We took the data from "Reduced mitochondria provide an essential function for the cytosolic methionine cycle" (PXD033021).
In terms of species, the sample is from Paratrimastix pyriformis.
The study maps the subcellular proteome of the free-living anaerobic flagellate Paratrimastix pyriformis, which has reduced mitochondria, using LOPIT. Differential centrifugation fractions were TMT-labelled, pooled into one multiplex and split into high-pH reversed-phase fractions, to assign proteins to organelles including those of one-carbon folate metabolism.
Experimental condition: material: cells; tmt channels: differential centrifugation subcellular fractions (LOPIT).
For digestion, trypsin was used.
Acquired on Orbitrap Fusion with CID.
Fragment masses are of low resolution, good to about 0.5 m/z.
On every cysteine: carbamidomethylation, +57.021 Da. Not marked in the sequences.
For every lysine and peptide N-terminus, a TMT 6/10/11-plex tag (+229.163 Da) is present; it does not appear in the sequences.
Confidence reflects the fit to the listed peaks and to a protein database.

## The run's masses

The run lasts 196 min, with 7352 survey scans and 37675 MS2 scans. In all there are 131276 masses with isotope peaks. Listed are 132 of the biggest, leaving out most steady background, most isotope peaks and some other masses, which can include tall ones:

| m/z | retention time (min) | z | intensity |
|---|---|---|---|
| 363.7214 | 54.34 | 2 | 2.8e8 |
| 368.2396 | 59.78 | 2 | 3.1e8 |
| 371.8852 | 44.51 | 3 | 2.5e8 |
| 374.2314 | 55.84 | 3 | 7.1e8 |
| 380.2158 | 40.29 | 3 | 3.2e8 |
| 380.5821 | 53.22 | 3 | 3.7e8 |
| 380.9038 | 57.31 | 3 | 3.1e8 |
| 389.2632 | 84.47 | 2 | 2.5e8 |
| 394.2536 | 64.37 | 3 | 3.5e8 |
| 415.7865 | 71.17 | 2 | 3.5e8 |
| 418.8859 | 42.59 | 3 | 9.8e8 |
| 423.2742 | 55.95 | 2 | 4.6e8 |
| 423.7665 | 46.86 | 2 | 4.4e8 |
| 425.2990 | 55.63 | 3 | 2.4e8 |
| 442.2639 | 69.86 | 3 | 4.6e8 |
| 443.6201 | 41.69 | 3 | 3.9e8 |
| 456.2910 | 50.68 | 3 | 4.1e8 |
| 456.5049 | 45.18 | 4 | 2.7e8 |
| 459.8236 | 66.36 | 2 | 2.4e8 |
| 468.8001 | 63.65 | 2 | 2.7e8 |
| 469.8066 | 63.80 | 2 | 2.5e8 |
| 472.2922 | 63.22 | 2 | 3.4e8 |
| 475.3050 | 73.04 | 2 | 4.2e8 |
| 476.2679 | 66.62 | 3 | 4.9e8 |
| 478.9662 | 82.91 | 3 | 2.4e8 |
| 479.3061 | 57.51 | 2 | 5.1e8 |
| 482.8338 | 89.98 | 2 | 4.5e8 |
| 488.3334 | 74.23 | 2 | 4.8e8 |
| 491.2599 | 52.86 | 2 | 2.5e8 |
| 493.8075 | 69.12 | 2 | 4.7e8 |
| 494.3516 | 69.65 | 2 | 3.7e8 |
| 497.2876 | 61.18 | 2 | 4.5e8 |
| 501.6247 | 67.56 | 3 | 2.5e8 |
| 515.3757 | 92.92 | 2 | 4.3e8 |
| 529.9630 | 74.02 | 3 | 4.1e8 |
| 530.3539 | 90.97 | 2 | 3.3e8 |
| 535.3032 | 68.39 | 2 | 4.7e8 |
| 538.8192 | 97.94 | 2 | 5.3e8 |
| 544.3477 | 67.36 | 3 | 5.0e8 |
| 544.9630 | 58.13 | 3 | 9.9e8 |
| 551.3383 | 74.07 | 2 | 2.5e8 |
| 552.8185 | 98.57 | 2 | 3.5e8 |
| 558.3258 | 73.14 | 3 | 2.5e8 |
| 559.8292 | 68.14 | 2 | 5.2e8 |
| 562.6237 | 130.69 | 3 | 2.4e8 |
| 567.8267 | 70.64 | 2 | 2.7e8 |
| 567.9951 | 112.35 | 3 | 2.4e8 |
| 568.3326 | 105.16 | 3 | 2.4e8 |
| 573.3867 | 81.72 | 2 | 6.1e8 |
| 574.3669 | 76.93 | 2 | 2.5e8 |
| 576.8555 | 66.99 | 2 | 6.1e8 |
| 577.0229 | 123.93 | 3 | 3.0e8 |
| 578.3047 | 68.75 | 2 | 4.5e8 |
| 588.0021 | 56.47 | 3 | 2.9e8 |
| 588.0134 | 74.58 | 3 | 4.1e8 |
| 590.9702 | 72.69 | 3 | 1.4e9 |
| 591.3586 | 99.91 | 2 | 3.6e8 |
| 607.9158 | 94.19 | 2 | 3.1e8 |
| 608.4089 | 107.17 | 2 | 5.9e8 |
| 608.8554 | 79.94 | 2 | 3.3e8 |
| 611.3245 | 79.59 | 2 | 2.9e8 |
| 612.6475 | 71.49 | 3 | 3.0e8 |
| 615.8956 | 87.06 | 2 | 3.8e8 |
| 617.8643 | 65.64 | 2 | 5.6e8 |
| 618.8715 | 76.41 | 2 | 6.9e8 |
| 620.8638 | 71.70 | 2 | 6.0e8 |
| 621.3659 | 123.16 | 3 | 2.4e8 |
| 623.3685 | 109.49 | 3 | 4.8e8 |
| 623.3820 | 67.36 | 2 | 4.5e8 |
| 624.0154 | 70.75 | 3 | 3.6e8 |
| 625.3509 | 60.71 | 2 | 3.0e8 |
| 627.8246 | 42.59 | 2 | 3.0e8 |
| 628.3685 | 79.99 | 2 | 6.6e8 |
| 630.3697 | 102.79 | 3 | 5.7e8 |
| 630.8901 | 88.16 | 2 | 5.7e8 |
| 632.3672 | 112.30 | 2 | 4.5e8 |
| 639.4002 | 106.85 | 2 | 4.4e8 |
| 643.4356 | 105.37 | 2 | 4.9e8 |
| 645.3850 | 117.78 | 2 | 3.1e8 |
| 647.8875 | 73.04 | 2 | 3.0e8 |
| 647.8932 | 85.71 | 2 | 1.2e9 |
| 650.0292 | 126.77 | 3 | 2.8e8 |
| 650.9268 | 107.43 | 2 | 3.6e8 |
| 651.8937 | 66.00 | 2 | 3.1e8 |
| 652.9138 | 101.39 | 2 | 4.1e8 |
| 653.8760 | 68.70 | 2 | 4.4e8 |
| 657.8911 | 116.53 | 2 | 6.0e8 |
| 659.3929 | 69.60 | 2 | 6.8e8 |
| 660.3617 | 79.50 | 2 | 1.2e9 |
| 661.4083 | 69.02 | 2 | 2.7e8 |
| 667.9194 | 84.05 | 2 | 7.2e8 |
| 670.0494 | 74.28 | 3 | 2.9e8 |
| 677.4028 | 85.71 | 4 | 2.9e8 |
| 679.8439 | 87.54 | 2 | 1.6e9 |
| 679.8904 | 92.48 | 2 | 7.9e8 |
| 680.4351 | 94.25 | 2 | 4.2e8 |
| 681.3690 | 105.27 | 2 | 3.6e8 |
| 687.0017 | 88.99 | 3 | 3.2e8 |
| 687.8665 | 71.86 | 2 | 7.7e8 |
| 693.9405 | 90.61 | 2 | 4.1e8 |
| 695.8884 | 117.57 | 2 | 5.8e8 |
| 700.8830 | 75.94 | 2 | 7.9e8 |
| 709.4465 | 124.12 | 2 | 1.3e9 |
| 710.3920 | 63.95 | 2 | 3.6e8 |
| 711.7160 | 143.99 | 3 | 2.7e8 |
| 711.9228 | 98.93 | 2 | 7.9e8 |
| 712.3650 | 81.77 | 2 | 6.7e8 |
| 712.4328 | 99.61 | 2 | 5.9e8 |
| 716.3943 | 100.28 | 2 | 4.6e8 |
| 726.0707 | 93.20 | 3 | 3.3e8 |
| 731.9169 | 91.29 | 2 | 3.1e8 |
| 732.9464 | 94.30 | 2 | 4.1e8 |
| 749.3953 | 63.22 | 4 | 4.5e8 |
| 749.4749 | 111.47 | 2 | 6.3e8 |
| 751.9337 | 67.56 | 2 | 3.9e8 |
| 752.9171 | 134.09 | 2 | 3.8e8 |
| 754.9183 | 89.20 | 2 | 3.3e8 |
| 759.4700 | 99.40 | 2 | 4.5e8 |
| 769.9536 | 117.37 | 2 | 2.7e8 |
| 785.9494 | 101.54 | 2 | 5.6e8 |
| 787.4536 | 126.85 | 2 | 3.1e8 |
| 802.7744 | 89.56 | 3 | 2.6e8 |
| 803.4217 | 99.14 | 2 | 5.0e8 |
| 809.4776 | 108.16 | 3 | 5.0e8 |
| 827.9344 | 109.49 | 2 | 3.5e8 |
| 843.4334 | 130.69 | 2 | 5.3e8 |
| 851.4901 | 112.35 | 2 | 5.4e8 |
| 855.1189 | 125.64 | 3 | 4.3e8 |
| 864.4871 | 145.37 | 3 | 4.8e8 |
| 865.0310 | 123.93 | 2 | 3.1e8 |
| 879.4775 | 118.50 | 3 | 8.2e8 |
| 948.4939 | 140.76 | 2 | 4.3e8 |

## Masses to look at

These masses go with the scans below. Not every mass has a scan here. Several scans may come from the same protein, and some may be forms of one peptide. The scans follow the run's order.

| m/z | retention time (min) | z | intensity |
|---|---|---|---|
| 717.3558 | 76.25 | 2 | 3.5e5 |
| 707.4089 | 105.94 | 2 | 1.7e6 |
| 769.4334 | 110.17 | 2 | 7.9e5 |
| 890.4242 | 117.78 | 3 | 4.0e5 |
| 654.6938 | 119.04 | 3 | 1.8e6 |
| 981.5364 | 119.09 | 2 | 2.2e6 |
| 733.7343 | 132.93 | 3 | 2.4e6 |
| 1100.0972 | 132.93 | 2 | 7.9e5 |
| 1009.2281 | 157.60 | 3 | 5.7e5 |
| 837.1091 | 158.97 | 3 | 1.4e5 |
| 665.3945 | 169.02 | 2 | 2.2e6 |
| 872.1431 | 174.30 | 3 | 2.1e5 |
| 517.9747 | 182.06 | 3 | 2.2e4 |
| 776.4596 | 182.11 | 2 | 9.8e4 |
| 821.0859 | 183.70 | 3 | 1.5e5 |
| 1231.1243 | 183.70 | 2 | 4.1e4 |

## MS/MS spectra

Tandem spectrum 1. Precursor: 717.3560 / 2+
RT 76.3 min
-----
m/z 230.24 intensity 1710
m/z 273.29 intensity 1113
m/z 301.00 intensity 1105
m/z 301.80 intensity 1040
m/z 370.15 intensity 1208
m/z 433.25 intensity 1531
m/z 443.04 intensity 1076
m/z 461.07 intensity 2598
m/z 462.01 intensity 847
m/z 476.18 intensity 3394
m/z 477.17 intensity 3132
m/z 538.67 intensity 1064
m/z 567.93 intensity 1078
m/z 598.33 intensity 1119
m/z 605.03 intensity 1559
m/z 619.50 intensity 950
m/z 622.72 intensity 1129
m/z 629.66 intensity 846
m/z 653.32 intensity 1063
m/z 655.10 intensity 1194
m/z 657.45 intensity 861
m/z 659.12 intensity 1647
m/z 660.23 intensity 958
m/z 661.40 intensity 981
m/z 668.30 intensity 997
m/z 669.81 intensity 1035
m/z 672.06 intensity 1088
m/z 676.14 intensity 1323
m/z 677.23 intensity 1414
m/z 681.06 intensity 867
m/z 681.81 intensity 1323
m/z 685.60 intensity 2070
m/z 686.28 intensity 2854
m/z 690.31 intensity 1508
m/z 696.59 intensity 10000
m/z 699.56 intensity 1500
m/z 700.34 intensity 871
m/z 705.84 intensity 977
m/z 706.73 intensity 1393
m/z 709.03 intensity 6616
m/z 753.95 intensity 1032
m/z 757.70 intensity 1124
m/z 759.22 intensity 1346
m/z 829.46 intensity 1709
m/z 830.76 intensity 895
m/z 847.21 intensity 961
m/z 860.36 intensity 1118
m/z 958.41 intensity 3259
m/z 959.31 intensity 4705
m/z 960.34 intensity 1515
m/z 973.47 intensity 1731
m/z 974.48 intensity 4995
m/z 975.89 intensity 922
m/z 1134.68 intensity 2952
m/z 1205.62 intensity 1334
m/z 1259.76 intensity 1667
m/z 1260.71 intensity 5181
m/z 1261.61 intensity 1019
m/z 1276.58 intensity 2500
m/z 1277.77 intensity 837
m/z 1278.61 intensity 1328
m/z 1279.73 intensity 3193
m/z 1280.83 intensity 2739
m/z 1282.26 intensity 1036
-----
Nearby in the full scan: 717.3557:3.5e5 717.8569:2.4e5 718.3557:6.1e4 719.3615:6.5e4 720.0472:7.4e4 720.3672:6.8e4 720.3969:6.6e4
Top hit: ACPTVAEWDR
Confidence in the match: near certain
Peak labels: a1 = 273.29, b1 = 301.00, a2 = 433.25, b2-H2O = 443.04, b2 = 461.07, b2 isotope = 462.01, y3 = 476.18, y4 = 605.03, b4 or y5-NH3 = 659.12, y5 = 676.14, b6 = 829.46, b7 = 958.41, y8 = 973.47

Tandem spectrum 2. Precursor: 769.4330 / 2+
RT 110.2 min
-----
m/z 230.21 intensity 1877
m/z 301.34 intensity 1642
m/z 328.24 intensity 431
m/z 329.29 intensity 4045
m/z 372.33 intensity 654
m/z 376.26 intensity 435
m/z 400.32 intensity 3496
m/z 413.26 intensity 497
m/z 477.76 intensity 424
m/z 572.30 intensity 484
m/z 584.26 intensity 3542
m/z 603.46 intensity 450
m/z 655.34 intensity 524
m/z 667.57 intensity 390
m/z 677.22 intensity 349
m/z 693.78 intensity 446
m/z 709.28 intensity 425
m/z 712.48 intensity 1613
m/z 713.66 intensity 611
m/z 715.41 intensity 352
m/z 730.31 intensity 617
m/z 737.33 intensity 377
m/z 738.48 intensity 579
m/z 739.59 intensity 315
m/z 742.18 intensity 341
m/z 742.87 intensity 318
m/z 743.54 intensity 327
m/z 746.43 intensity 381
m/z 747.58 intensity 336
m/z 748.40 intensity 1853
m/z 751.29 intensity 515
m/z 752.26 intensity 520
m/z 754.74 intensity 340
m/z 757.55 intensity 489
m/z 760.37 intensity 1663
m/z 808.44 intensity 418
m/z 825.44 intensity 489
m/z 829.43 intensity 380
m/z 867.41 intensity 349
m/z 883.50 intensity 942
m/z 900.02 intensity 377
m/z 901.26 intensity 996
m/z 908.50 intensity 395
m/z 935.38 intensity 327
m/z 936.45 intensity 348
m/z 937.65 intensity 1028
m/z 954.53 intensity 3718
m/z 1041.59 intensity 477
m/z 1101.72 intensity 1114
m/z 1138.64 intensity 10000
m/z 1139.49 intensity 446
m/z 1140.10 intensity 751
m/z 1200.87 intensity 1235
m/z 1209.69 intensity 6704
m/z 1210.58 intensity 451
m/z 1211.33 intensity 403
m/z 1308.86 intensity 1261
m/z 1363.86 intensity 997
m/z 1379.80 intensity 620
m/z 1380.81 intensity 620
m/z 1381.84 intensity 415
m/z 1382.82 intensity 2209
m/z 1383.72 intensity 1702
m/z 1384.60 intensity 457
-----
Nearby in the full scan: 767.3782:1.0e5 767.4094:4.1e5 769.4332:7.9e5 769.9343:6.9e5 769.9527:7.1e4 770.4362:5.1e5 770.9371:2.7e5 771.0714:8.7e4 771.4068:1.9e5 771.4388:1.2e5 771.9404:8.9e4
Top hit: VAPSAGLEFVYR
Confidence in the match: near certain
Peak labels: a1 = 301.34, b1 = 329.29, a2 = 372.33, b2 = 400.32, y8^2+ = 477.76, y4 or b4 = 584.26, b5 = 655.34, b6 = 712.48, b6 isotope = 713.66, precursor-H2O^2+ = 760.37, y6-H2O = 808.44, b7 = 825.44, y7 = 883.50, y8 = 954.53, y9 = 1041.59, b9 = 1101.72, y10 = 1138.64, y10 isotope = 1139.49, b10 = 1200.87, y11 = 1209.69, y11 isotope = 1210.58, b11 = 1363.86

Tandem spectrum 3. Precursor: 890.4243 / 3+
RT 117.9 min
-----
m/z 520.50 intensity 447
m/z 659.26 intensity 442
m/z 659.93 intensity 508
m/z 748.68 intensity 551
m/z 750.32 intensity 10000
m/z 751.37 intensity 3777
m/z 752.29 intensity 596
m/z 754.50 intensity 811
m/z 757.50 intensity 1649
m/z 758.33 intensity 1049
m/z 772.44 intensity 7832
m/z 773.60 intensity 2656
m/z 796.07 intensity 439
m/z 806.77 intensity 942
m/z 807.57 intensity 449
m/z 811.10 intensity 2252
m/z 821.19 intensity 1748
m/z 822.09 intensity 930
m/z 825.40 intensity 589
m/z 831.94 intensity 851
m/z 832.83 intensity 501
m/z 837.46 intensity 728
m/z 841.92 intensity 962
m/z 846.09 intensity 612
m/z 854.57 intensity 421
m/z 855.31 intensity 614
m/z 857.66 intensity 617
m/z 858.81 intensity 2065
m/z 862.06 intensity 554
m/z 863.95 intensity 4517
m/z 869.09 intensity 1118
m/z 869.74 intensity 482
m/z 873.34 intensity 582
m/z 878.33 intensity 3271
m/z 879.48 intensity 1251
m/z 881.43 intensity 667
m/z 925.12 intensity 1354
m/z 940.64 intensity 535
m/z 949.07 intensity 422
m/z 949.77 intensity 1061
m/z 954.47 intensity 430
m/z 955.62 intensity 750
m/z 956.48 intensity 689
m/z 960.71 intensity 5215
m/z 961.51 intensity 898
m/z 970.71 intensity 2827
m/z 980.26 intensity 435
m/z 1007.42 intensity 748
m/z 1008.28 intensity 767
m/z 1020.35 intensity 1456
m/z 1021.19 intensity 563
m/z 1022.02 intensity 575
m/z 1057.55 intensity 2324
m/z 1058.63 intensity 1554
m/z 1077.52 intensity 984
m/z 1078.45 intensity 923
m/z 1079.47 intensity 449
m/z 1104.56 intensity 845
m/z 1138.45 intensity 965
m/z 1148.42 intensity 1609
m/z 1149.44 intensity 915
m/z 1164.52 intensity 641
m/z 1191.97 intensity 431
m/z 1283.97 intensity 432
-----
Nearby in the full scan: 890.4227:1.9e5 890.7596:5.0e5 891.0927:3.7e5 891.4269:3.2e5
Top hit: GAISTLPSTPETFMEGAPCCSAR
Confidence in the match: near certain
Peak labels: b5 = 659.26, y6 = 750.32, y6 isotope = 751.37, b6-H2O = 754.50, b13-H2O^2+ = 757.50, b6 = 772.44, b6 isotope = 773.60, y14^2+ = 806.77, y7 = 821.19, y7 isotope = 822.09, b14^2+ = 831.94, y8 = 878.33, y8 isotope = 879.48, b16^2+ = 925.12, y17^2+ = 949.77, b17^2+ = 960.71, y9 = 1007.42, b9 = 1057.55, b9 isotope = 1058.63, y10 = 1138.45, y22^2+ = 1191.97

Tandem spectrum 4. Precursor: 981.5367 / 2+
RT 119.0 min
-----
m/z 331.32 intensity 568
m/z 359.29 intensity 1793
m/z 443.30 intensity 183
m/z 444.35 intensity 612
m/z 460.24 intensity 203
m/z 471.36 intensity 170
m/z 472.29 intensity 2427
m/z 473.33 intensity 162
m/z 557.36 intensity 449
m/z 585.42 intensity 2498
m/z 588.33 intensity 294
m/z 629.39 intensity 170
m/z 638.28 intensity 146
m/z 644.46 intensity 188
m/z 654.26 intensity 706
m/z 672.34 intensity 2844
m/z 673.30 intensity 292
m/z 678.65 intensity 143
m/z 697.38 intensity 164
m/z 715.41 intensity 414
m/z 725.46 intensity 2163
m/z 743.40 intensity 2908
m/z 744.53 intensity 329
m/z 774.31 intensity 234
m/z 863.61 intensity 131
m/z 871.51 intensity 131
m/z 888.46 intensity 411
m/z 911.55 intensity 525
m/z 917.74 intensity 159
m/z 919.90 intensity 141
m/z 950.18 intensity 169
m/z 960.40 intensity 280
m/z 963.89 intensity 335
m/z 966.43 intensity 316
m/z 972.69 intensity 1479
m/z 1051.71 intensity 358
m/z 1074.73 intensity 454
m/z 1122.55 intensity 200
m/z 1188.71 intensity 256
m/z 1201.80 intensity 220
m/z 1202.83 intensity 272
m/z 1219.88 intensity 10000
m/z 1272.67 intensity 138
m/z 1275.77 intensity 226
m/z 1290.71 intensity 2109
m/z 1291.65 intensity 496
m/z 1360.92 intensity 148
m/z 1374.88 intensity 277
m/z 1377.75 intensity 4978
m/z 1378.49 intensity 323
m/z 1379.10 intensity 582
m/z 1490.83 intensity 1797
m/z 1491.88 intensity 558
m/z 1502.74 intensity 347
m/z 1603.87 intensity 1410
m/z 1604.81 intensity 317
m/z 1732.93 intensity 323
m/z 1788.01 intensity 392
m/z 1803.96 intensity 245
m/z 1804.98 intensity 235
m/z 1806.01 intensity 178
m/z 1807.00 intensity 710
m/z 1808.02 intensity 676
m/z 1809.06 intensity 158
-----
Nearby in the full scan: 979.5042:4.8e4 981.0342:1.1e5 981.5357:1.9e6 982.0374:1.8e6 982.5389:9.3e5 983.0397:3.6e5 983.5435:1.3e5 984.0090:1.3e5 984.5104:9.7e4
Top hit: ELISAPAYNSVQWVR
Confidence in the match: near certain
Peak labels: a1 = 331.32, b1 = 359.29, y3-NH3 = 443.30, a2 = 444.35, y3 = 460.24, b2 = 472.29, b2 isotope = 473.33, a3 = 557.36, b3 = 585.42, y4 = 588.33, b4 = 672.34, b4 isotope = 673.30, a5 = 715.41, b5-H2O = 725.46, b5 = 743.40, b5 isotope = 744.53, y7-NH3 = 871.51, y7 = 888.46, b7 = 911.55, precursor-H2O^2+ = 972.69, y8 = 1051.71, b8 = 1074.73, y9 = 1122.55, b9 = 1188.71, y10 = 1219.88, y11-H2O = 1272.67, b10 = 1275.77, y11 = 1290.71, y11 isotope = 1291.65, b11 = 1374.88, y12 = 1377.75, y13 = 1490.83, y13 isotope = 1491.88, b12 = 1502.74, y14 = 1603.87, y14 isotope = 1604.81, b14 = 1788.01

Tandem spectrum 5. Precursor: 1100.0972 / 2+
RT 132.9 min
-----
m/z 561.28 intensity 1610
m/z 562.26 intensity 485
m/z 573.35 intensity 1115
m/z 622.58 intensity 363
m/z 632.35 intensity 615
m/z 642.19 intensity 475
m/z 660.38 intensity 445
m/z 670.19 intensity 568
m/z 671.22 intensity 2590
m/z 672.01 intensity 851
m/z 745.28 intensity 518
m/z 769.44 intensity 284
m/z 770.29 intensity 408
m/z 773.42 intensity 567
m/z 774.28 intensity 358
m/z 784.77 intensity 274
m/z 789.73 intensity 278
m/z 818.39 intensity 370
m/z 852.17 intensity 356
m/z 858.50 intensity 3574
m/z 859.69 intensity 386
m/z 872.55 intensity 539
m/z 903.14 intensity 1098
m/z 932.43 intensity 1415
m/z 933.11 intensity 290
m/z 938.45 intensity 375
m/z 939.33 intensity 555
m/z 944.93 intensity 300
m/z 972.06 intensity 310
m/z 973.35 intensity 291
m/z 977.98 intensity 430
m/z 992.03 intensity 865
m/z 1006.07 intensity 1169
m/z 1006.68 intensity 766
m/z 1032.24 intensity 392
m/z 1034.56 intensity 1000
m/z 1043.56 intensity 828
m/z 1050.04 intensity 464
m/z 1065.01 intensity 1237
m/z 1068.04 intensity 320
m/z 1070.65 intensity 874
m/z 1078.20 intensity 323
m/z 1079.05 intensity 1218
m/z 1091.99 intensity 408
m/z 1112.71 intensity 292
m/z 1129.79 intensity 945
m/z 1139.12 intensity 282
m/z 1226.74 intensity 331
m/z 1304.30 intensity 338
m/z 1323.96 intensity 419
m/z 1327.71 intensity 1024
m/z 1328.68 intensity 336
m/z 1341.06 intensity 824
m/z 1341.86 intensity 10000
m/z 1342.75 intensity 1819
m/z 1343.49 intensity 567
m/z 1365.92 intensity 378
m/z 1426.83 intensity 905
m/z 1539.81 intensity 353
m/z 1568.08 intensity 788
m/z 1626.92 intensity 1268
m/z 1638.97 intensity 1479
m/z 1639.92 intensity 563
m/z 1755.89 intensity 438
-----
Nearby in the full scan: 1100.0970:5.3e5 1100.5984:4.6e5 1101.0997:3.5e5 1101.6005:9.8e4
Top hit: TIESIVTRPDPEAPQFGL
Confidence in the match: near certain
Peak labels: y5 = 561.28, y5 isotope = 562.26, b3 = 573.35, y6 = 632.35, b4 = 660.38, b5 = 773.42, b5 isotope = 774.28, y8 = 858.50, y8 isotope = 859.69, b6 = 872.55, b16^2+ = 1006.07, b17^2+ = 1034.56, y10 = 1070.65, b8-NH3 = 1112.71, b8 = 1129.79, b10-H2O = 1323.96, y12 = 1327.71, y12 isotope = 1328.68, b10 = 1341.86, b10 isotope = 1342.75, y13 = 1426.83, y14 = 1539.81, y15 = 1626.92, b13 = 1638.97, b13 isotope = 1639.92, y16 = 1755.89

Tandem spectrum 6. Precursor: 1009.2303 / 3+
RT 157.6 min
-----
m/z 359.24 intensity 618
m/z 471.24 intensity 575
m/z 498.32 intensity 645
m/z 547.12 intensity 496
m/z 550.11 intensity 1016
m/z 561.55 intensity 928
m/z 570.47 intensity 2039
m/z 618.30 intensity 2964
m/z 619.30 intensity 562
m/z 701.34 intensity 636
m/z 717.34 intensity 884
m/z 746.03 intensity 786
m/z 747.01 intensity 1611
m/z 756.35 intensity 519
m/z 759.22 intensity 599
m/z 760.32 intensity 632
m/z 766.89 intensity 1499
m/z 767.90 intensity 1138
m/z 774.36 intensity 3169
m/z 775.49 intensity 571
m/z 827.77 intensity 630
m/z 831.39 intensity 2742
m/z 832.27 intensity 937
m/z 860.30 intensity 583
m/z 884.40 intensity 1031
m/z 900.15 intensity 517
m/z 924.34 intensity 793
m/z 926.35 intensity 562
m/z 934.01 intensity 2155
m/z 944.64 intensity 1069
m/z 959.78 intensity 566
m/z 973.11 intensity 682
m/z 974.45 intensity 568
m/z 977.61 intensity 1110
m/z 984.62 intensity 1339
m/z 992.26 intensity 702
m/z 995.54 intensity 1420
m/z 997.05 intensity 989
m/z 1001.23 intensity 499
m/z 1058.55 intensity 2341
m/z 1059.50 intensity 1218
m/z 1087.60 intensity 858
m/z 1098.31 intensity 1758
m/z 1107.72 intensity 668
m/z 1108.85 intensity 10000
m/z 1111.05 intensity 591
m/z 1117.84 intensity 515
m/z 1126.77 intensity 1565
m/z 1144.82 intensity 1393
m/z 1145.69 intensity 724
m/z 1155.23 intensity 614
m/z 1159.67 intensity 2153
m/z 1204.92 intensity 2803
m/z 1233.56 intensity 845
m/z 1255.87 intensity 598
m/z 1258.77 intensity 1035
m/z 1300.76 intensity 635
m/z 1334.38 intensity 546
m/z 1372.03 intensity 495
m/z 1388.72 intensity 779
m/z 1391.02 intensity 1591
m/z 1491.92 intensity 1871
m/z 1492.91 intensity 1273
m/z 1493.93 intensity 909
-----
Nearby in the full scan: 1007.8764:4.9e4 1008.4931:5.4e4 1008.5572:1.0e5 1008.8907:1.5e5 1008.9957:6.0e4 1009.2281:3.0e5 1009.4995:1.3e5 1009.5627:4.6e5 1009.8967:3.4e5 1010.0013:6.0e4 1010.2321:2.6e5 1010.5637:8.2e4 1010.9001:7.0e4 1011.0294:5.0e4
Top hit: AVAVPADAALPTGGAYLVTGGLGGVGMAIAR
Confidence in the match: near certain
Peak labels: y3 = 359.24, b3 = 471.24, y5 = 561.55, b4 = 570.47, y6 = 618.30, y6 isotope = 619.30, y7 = 717.34, y8 = 774.36, y8 isotope = 775.49, y9 = 831.39, b17^2+ = 884.40, b18^2+ = 934.01, y10 = 944.64, y21^2+ = 959.78, b9-H2O = 977.61, b19^2+ or y11-NH3 = 984.62, b9 = 995.54, y12 = 1058.55, y12 isotope = 1059.50, b22^2+ = 1098.31, b10 = 1108.85, b23-H2O^2+ = 1117.84, b23^2+ = 1126.77, y25^2+ = 1144.82, b24^2+ = 1155.23, y13 = 1159.67, b25^2+ = 1204.92, b26^2+ = 1233.56, y14 = 1258.77, b28^2+ = 1334.38, b29^2+ = 1391.02, b15 = 1491.92, b15 isotope = 1492.91

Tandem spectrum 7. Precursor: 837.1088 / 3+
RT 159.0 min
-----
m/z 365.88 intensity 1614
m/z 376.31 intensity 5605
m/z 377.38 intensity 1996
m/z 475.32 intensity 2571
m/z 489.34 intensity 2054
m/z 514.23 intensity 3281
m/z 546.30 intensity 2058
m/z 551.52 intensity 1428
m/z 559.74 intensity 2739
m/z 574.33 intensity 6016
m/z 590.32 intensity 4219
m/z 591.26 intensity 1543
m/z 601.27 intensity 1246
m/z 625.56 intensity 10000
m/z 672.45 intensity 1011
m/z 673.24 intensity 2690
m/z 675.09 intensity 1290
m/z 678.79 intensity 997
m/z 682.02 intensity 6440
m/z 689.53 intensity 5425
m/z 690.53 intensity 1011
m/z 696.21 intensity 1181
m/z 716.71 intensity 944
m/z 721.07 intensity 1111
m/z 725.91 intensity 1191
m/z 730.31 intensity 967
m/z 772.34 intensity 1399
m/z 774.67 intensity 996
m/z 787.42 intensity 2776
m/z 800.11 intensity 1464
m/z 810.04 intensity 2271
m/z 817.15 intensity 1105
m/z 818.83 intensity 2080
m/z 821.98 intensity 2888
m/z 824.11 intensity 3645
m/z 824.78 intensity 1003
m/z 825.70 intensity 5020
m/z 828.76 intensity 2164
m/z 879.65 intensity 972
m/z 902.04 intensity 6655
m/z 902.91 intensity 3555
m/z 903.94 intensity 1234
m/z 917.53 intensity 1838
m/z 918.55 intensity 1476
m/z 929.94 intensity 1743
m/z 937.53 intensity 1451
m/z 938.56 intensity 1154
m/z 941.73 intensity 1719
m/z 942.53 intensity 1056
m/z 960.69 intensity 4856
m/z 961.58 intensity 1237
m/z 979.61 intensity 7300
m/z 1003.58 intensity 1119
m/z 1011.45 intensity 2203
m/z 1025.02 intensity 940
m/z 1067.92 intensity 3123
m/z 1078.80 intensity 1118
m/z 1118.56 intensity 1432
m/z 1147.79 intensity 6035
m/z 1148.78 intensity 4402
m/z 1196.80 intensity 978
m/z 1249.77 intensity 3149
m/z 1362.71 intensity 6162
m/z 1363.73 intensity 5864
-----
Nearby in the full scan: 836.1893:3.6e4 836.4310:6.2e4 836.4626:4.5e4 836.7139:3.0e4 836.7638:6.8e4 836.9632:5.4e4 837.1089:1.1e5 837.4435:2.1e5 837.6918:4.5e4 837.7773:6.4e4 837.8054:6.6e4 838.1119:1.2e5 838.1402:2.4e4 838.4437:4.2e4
Top hit: ENAGEDCLMLPLTFVDVK
Confidence in the match: near certain
Peak labels: y1 = 376.31, y1 isotope = 377.38, y2 = 475.32, y8^2+ = 574.33, y3 = 590.32, y3 isotope = 591.26, b4 = 601.27, b9^2+ = 625.56, y4-NH3 = 672.45, b10^2+ = 682.02, y4 = 689.53, y4 isotope = 690.53, b5 or b11^2+ = 730.31, b14-H2O^2+ = 902.04, y6 = 937.53, b15^2+ = 960.69, b17^2+ = 1067.92, b8 = 1118.56, y8 = 1147.79, y8 isotope = 1148.78, b10 = 1362.71, b10 isotope = 1363.73

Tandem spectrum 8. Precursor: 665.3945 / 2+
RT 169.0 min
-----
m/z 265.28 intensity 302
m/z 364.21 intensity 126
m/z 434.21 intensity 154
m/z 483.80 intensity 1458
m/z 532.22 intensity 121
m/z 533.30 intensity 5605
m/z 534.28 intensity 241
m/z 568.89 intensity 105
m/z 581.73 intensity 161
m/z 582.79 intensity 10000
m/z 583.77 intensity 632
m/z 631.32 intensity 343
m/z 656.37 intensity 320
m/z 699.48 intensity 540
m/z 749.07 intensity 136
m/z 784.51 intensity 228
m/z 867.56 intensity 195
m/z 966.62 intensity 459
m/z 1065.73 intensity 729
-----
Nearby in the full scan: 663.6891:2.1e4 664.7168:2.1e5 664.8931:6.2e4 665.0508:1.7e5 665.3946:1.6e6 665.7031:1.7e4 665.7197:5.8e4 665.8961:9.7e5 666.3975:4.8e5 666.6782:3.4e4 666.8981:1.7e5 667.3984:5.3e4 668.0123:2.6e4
Top hit: GMAPLPAVVVF
Confidence in the match: very likely
Peak labels: y2 = 265.28, y3 = 364.21, b8^2+ = 483.80, y6 = 631.32, precursor-H2O^2+ = 656.37, b5 = 699.48, b7 = 867.56, b8 = 966.62, b9 = 1065.73

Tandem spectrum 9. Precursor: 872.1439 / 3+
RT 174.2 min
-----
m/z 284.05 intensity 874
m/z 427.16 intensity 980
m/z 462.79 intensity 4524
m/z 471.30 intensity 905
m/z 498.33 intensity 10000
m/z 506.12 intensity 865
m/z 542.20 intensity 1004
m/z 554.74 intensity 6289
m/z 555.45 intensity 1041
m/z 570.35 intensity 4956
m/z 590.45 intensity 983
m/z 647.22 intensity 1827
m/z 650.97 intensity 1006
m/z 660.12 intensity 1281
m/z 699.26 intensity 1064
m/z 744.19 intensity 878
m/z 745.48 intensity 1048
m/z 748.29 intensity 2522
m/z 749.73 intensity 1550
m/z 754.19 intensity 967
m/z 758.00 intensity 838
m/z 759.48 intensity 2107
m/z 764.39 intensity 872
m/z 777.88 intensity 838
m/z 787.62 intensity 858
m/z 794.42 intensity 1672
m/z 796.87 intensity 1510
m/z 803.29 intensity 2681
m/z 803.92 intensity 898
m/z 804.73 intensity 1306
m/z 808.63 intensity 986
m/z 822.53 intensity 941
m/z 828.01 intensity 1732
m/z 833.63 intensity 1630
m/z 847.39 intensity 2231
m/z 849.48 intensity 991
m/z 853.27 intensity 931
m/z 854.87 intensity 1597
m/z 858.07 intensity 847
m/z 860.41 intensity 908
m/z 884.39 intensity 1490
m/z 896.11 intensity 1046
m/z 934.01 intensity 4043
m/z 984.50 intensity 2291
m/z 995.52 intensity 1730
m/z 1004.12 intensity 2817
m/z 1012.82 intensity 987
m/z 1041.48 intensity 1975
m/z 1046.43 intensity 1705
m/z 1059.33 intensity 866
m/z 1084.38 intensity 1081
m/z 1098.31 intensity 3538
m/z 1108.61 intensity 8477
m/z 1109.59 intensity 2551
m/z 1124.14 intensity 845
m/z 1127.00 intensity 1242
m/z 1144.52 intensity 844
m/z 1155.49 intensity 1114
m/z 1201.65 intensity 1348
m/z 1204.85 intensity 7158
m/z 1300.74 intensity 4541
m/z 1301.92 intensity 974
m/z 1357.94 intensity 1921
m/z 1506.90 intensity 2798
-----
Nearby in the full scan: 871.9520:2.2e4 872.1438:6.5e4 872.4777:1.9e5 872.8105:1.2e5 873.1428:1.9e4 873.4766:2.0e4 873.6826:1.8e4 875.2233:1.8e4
Against scan 6, this peptide measures about 411.26 Da lighter. Recurring here: scan 6's b3, b4, b9, b10, b17^2+, b18^2+, b22^2+ and b25^2+. Shifted by that mass: that scan's y12 to 647.22 (y8 here), y13 to 748.29 (y9 here), y14 to 847.39 (y10 here).
Top hit: AVAVPADAALPTGGAYLVTGGLGGVGM
Confidence in the match: very likely
Peak labels: b8^2+ = 462.79, b3 = 471.30, b9^2+ = 498.33, b10^2+ = 554.74, b4 = 570.35, y8 = 647.22, y9 = 748.29, b16^2+ = 828.01, y10 = 847.39, b17^2+ = 884.39, b18^2+ = 934.01, b19^2+ = 984.50, b9 = 995.52, b20-H2O^2+ = 1004.12, b21^2+ = 1041.48, b22^2+ = 1098.31, b10 = 1108.61, b10 isotope = 1109.59, b25^2+ = 1204.85

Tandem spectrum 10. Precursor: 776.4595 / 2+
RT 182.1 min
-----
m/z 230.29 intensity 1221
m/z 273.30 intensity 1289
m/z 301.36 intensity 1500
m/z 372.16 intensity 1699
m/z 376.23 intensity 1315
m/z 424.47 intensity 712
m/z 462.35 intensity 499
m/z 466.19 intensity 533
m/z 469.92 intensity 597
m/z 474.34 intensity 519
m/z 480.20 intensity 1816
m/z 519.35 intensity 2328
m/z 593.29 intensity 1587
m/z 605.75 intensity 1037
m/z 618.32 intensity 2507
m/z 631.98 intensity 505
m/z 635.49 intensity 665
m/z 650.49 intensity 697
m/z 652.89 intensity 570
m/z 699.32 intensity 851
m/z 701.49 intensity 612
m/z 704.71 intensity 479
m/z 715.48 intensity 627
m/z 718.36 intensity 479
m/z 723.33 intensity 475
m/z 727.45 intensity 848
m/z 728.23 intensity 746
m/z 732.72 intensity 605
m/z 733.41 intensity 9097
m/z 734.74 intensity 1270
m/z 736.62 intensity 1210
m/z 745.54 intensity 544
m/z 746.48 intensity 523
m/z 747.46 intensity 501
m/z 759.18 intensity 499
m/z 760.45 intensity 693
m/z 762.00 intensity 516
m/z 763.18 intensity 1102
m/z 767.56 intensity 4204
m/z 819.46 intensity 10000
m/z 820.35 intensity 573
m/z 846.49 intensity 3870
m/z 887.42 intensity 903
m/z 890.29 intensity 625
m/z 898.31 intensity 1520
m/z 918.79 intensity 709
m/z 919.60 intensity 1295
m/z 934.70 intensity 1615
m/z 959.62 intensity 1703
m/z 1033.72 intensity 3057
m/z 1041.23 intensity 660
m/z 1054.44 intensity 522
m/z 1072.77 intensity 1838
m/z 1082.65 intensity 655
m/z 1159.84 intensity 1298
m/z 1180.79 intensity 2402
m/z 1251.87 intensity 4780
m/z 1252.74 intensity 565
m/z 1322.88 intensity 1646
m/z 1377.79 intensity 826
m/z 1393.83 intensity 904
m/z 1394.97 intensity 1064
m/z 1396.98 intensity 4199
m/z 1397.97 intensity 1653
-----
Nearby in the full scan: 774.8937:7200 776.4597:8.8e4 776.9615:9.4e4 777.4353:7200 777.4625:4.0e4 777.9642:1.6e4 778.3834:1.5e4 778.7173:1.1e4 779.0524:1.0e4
Top hit: AAFVDLLLSFAR
Confidence in the match: near certain
Peak labels: a1 = 273.30, b1 = 301.36, b2 = 372.16, y3-NH3 = 376.23, y4-H2O = 462.35, y4 = 480.20, b3 = 519.35, y5 = 593.29, b4 = 618.32, b5-H2O = 715.48, b5 = 733.41, precursor-H2O^2+ = 767.56, y7 = 819.46, y7 isotope = 820.35, b6 = 846.49, y8 = 934.70, b7 = 959.62, y9 = 1033.72, b8 = 1072.77, b9 = 1159.84, y10 = 1180.79, y11 = 1251.87, y11 isotope = 1252.74, b11 = 1377.79

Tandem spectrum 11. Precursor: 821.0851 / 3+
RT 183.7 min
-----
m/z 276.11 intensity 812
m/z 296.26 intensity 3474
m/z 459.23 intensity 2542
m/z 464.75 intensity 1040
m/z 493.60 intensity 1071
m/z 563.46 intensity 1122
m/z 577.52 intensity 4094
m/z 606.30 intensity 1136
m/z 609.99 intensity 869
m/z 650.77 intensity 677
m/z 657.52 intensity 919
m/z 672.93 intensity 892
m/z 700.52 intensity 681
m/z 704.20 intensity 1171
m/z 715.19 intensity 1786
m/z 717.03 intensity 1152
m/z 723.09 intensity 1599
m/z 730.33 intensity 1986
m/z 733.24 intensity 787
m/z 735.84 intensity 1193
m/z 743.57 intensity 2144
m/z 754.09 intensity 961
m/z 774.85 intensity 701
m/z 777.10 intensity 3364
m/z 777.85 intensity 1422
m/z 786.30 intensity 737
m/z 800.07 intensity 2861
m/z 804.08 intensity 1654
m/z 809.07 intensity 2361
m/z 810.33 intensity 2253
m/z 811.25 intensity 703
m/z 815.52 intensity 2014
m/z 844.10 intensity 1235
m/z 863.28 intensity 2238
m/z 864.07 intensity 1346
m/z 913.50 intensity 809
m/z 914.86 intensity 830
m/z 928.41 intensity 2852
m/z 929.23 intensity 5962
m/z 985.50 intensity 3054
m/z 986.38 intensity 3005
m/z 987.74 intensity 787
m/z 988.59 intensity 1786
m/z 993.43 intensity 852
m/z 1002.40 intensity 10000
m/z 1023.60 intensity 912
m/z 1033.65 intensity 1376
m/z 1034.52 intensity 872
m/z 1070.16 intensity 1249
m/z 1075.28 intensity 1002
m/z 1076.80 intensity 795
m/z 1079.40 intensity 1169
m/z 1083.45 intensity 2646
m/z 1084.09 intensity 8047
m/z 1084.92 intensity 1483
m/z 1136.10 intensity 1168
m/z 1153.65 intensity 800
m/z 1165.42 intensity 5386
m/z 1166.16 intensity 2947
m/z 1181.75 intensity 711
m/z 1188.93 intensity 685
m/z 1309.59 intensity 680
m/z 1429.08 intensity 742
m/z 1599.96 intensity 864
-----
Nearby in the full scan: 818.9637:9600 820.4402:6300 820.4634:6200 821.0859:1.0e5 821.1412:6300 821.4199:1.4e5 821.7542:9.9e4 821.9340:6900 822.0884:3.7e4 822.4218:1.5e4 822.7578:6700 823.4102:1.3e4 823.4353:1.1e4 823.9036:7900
Top hit: WTGLQLGPAFQGIQEFYYN
Confidence in the match: very likely
Peak labels: y2 = 296.26, y3 = 459.23, b9^2+ = 577.52, y4 = 606.30, b10^2+ = 650.77, b11^2+ = 715.19, b12^2+ = 743.57, b13^2+ = 800.07, b5 = 815.52, y6 = 863.28, b6 or b15^2+ = 928.41, b7 = 985.50, b16^2+ = 1002.40, y8 = 1033.65, y8 isotope = 1034.52, b17^2+ = 1083.45, b9 = 1153.65, b18^2+ = 1165.42

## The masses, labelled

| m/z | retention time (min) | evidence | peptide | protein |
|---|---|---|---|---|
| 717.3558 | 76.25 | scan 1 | ACPTVAEWDR | Narbonolide/10-deoxymethynolide synthase PikA1 (A0ABQ8U9J5) |
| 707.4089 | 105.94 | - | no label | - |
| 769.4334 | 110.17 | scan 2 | VAPSAGLEFVYR | Narbonolide/10-deoxymethynolide synthase PikA1 (A0ABQ8U9J5) |
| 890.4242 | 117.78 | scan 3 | GAISTLPSTPETFMEGAPCCSAR | Narbonolide/10-deoxymethynolide synthase PikA1 (A0ABQ8U9J5) |
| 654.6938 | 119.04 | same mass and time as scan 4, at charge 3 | ELISAPAYNSVQWVR | Narbonolide/10-deoxymethynolide synthase PikA1 (A0ABQ8U9J5) |
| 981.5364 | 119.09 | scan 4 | ELISAPAYNSVQWVR | Narbonolide/10-deoxymethynolide synthase PikA1 (A0ABQ8U9J5) |
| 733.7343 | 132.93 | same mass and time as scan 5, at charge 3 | TIESIVTRPDPEAPQFGL | Narbonolide/10-deoxymethynolide synthase PikA1 (A0ABQ8U9J5) |
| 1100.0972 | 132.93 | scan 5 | TIESIVTRPDPEAPQFGL | Narbonolide/10-deoxymethynolide synthase PikA1 (A0ABQ8U9J5) |
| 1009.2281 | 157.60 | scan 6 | AVAVPADAALPTGGAYLVTGGLGGVGMAIAR | Narbonolide/10-deoxymethynolide synthase PikA1 (A0ABQ8U9J5) |
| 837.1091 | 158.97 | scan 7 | ENAGEDCLMLPLTFVDVK | Narbonolide/10-deoxymethynolide synthase PikA1 (A0ABQ8U9J5) |
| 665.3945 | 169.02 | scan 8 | GMAPLPAVVVF | Narbonolide/10-deoxymethynolide synthase PikA1 (A0ABQ8U9J5) |
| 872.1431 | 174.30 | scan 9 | AVAVPADAALPTGGAYLVTGGLGGVGM | Narbonolide/10-deoxymethynolide synthase PikA1 (A0ABQ8U9J5) |
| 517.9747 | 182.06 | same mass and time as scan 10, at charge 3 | AAFVDLLLSFAR | Narbonolide/10-deoxymethynolide synthase PikA1 (A0ABQ8U9J5) |
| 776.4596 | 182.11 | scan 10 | AAFVDLLLSFAR | Narbonolide/10-deoxymethynolide synthase PikA1 (A0ABQ8U9J5) |
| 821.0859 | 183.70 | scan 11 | WTGLQLGPAFQGIQEFYYN | Narbonolide/10-deoxymethynolide synthase PikA1 (A0ABQ8U9J5) |
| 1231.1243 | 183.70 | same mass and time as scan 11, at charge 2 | WTGLQLGPAFQGIQEFYYN | Narbonolide/10-deoxymethynolide synthase PikA1 (A0ABQ8U9J5) |

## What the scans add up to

- Scans 1, 2, 3, 4, 5, 6, 7, 8, 9, 10 and 11: 11 peptides of Narbonolide/10-deoxymethynolide synthase PikA1 (PAPYR_8948, A0ABQ8U9J5). These scans cover residues 1772-1794, 1977-1988, 2023-2055, 2100-2118, 2169-2186, 2341-2351, 2433-2442, 2448-2459 and 2470-2500 of its 17079 residues.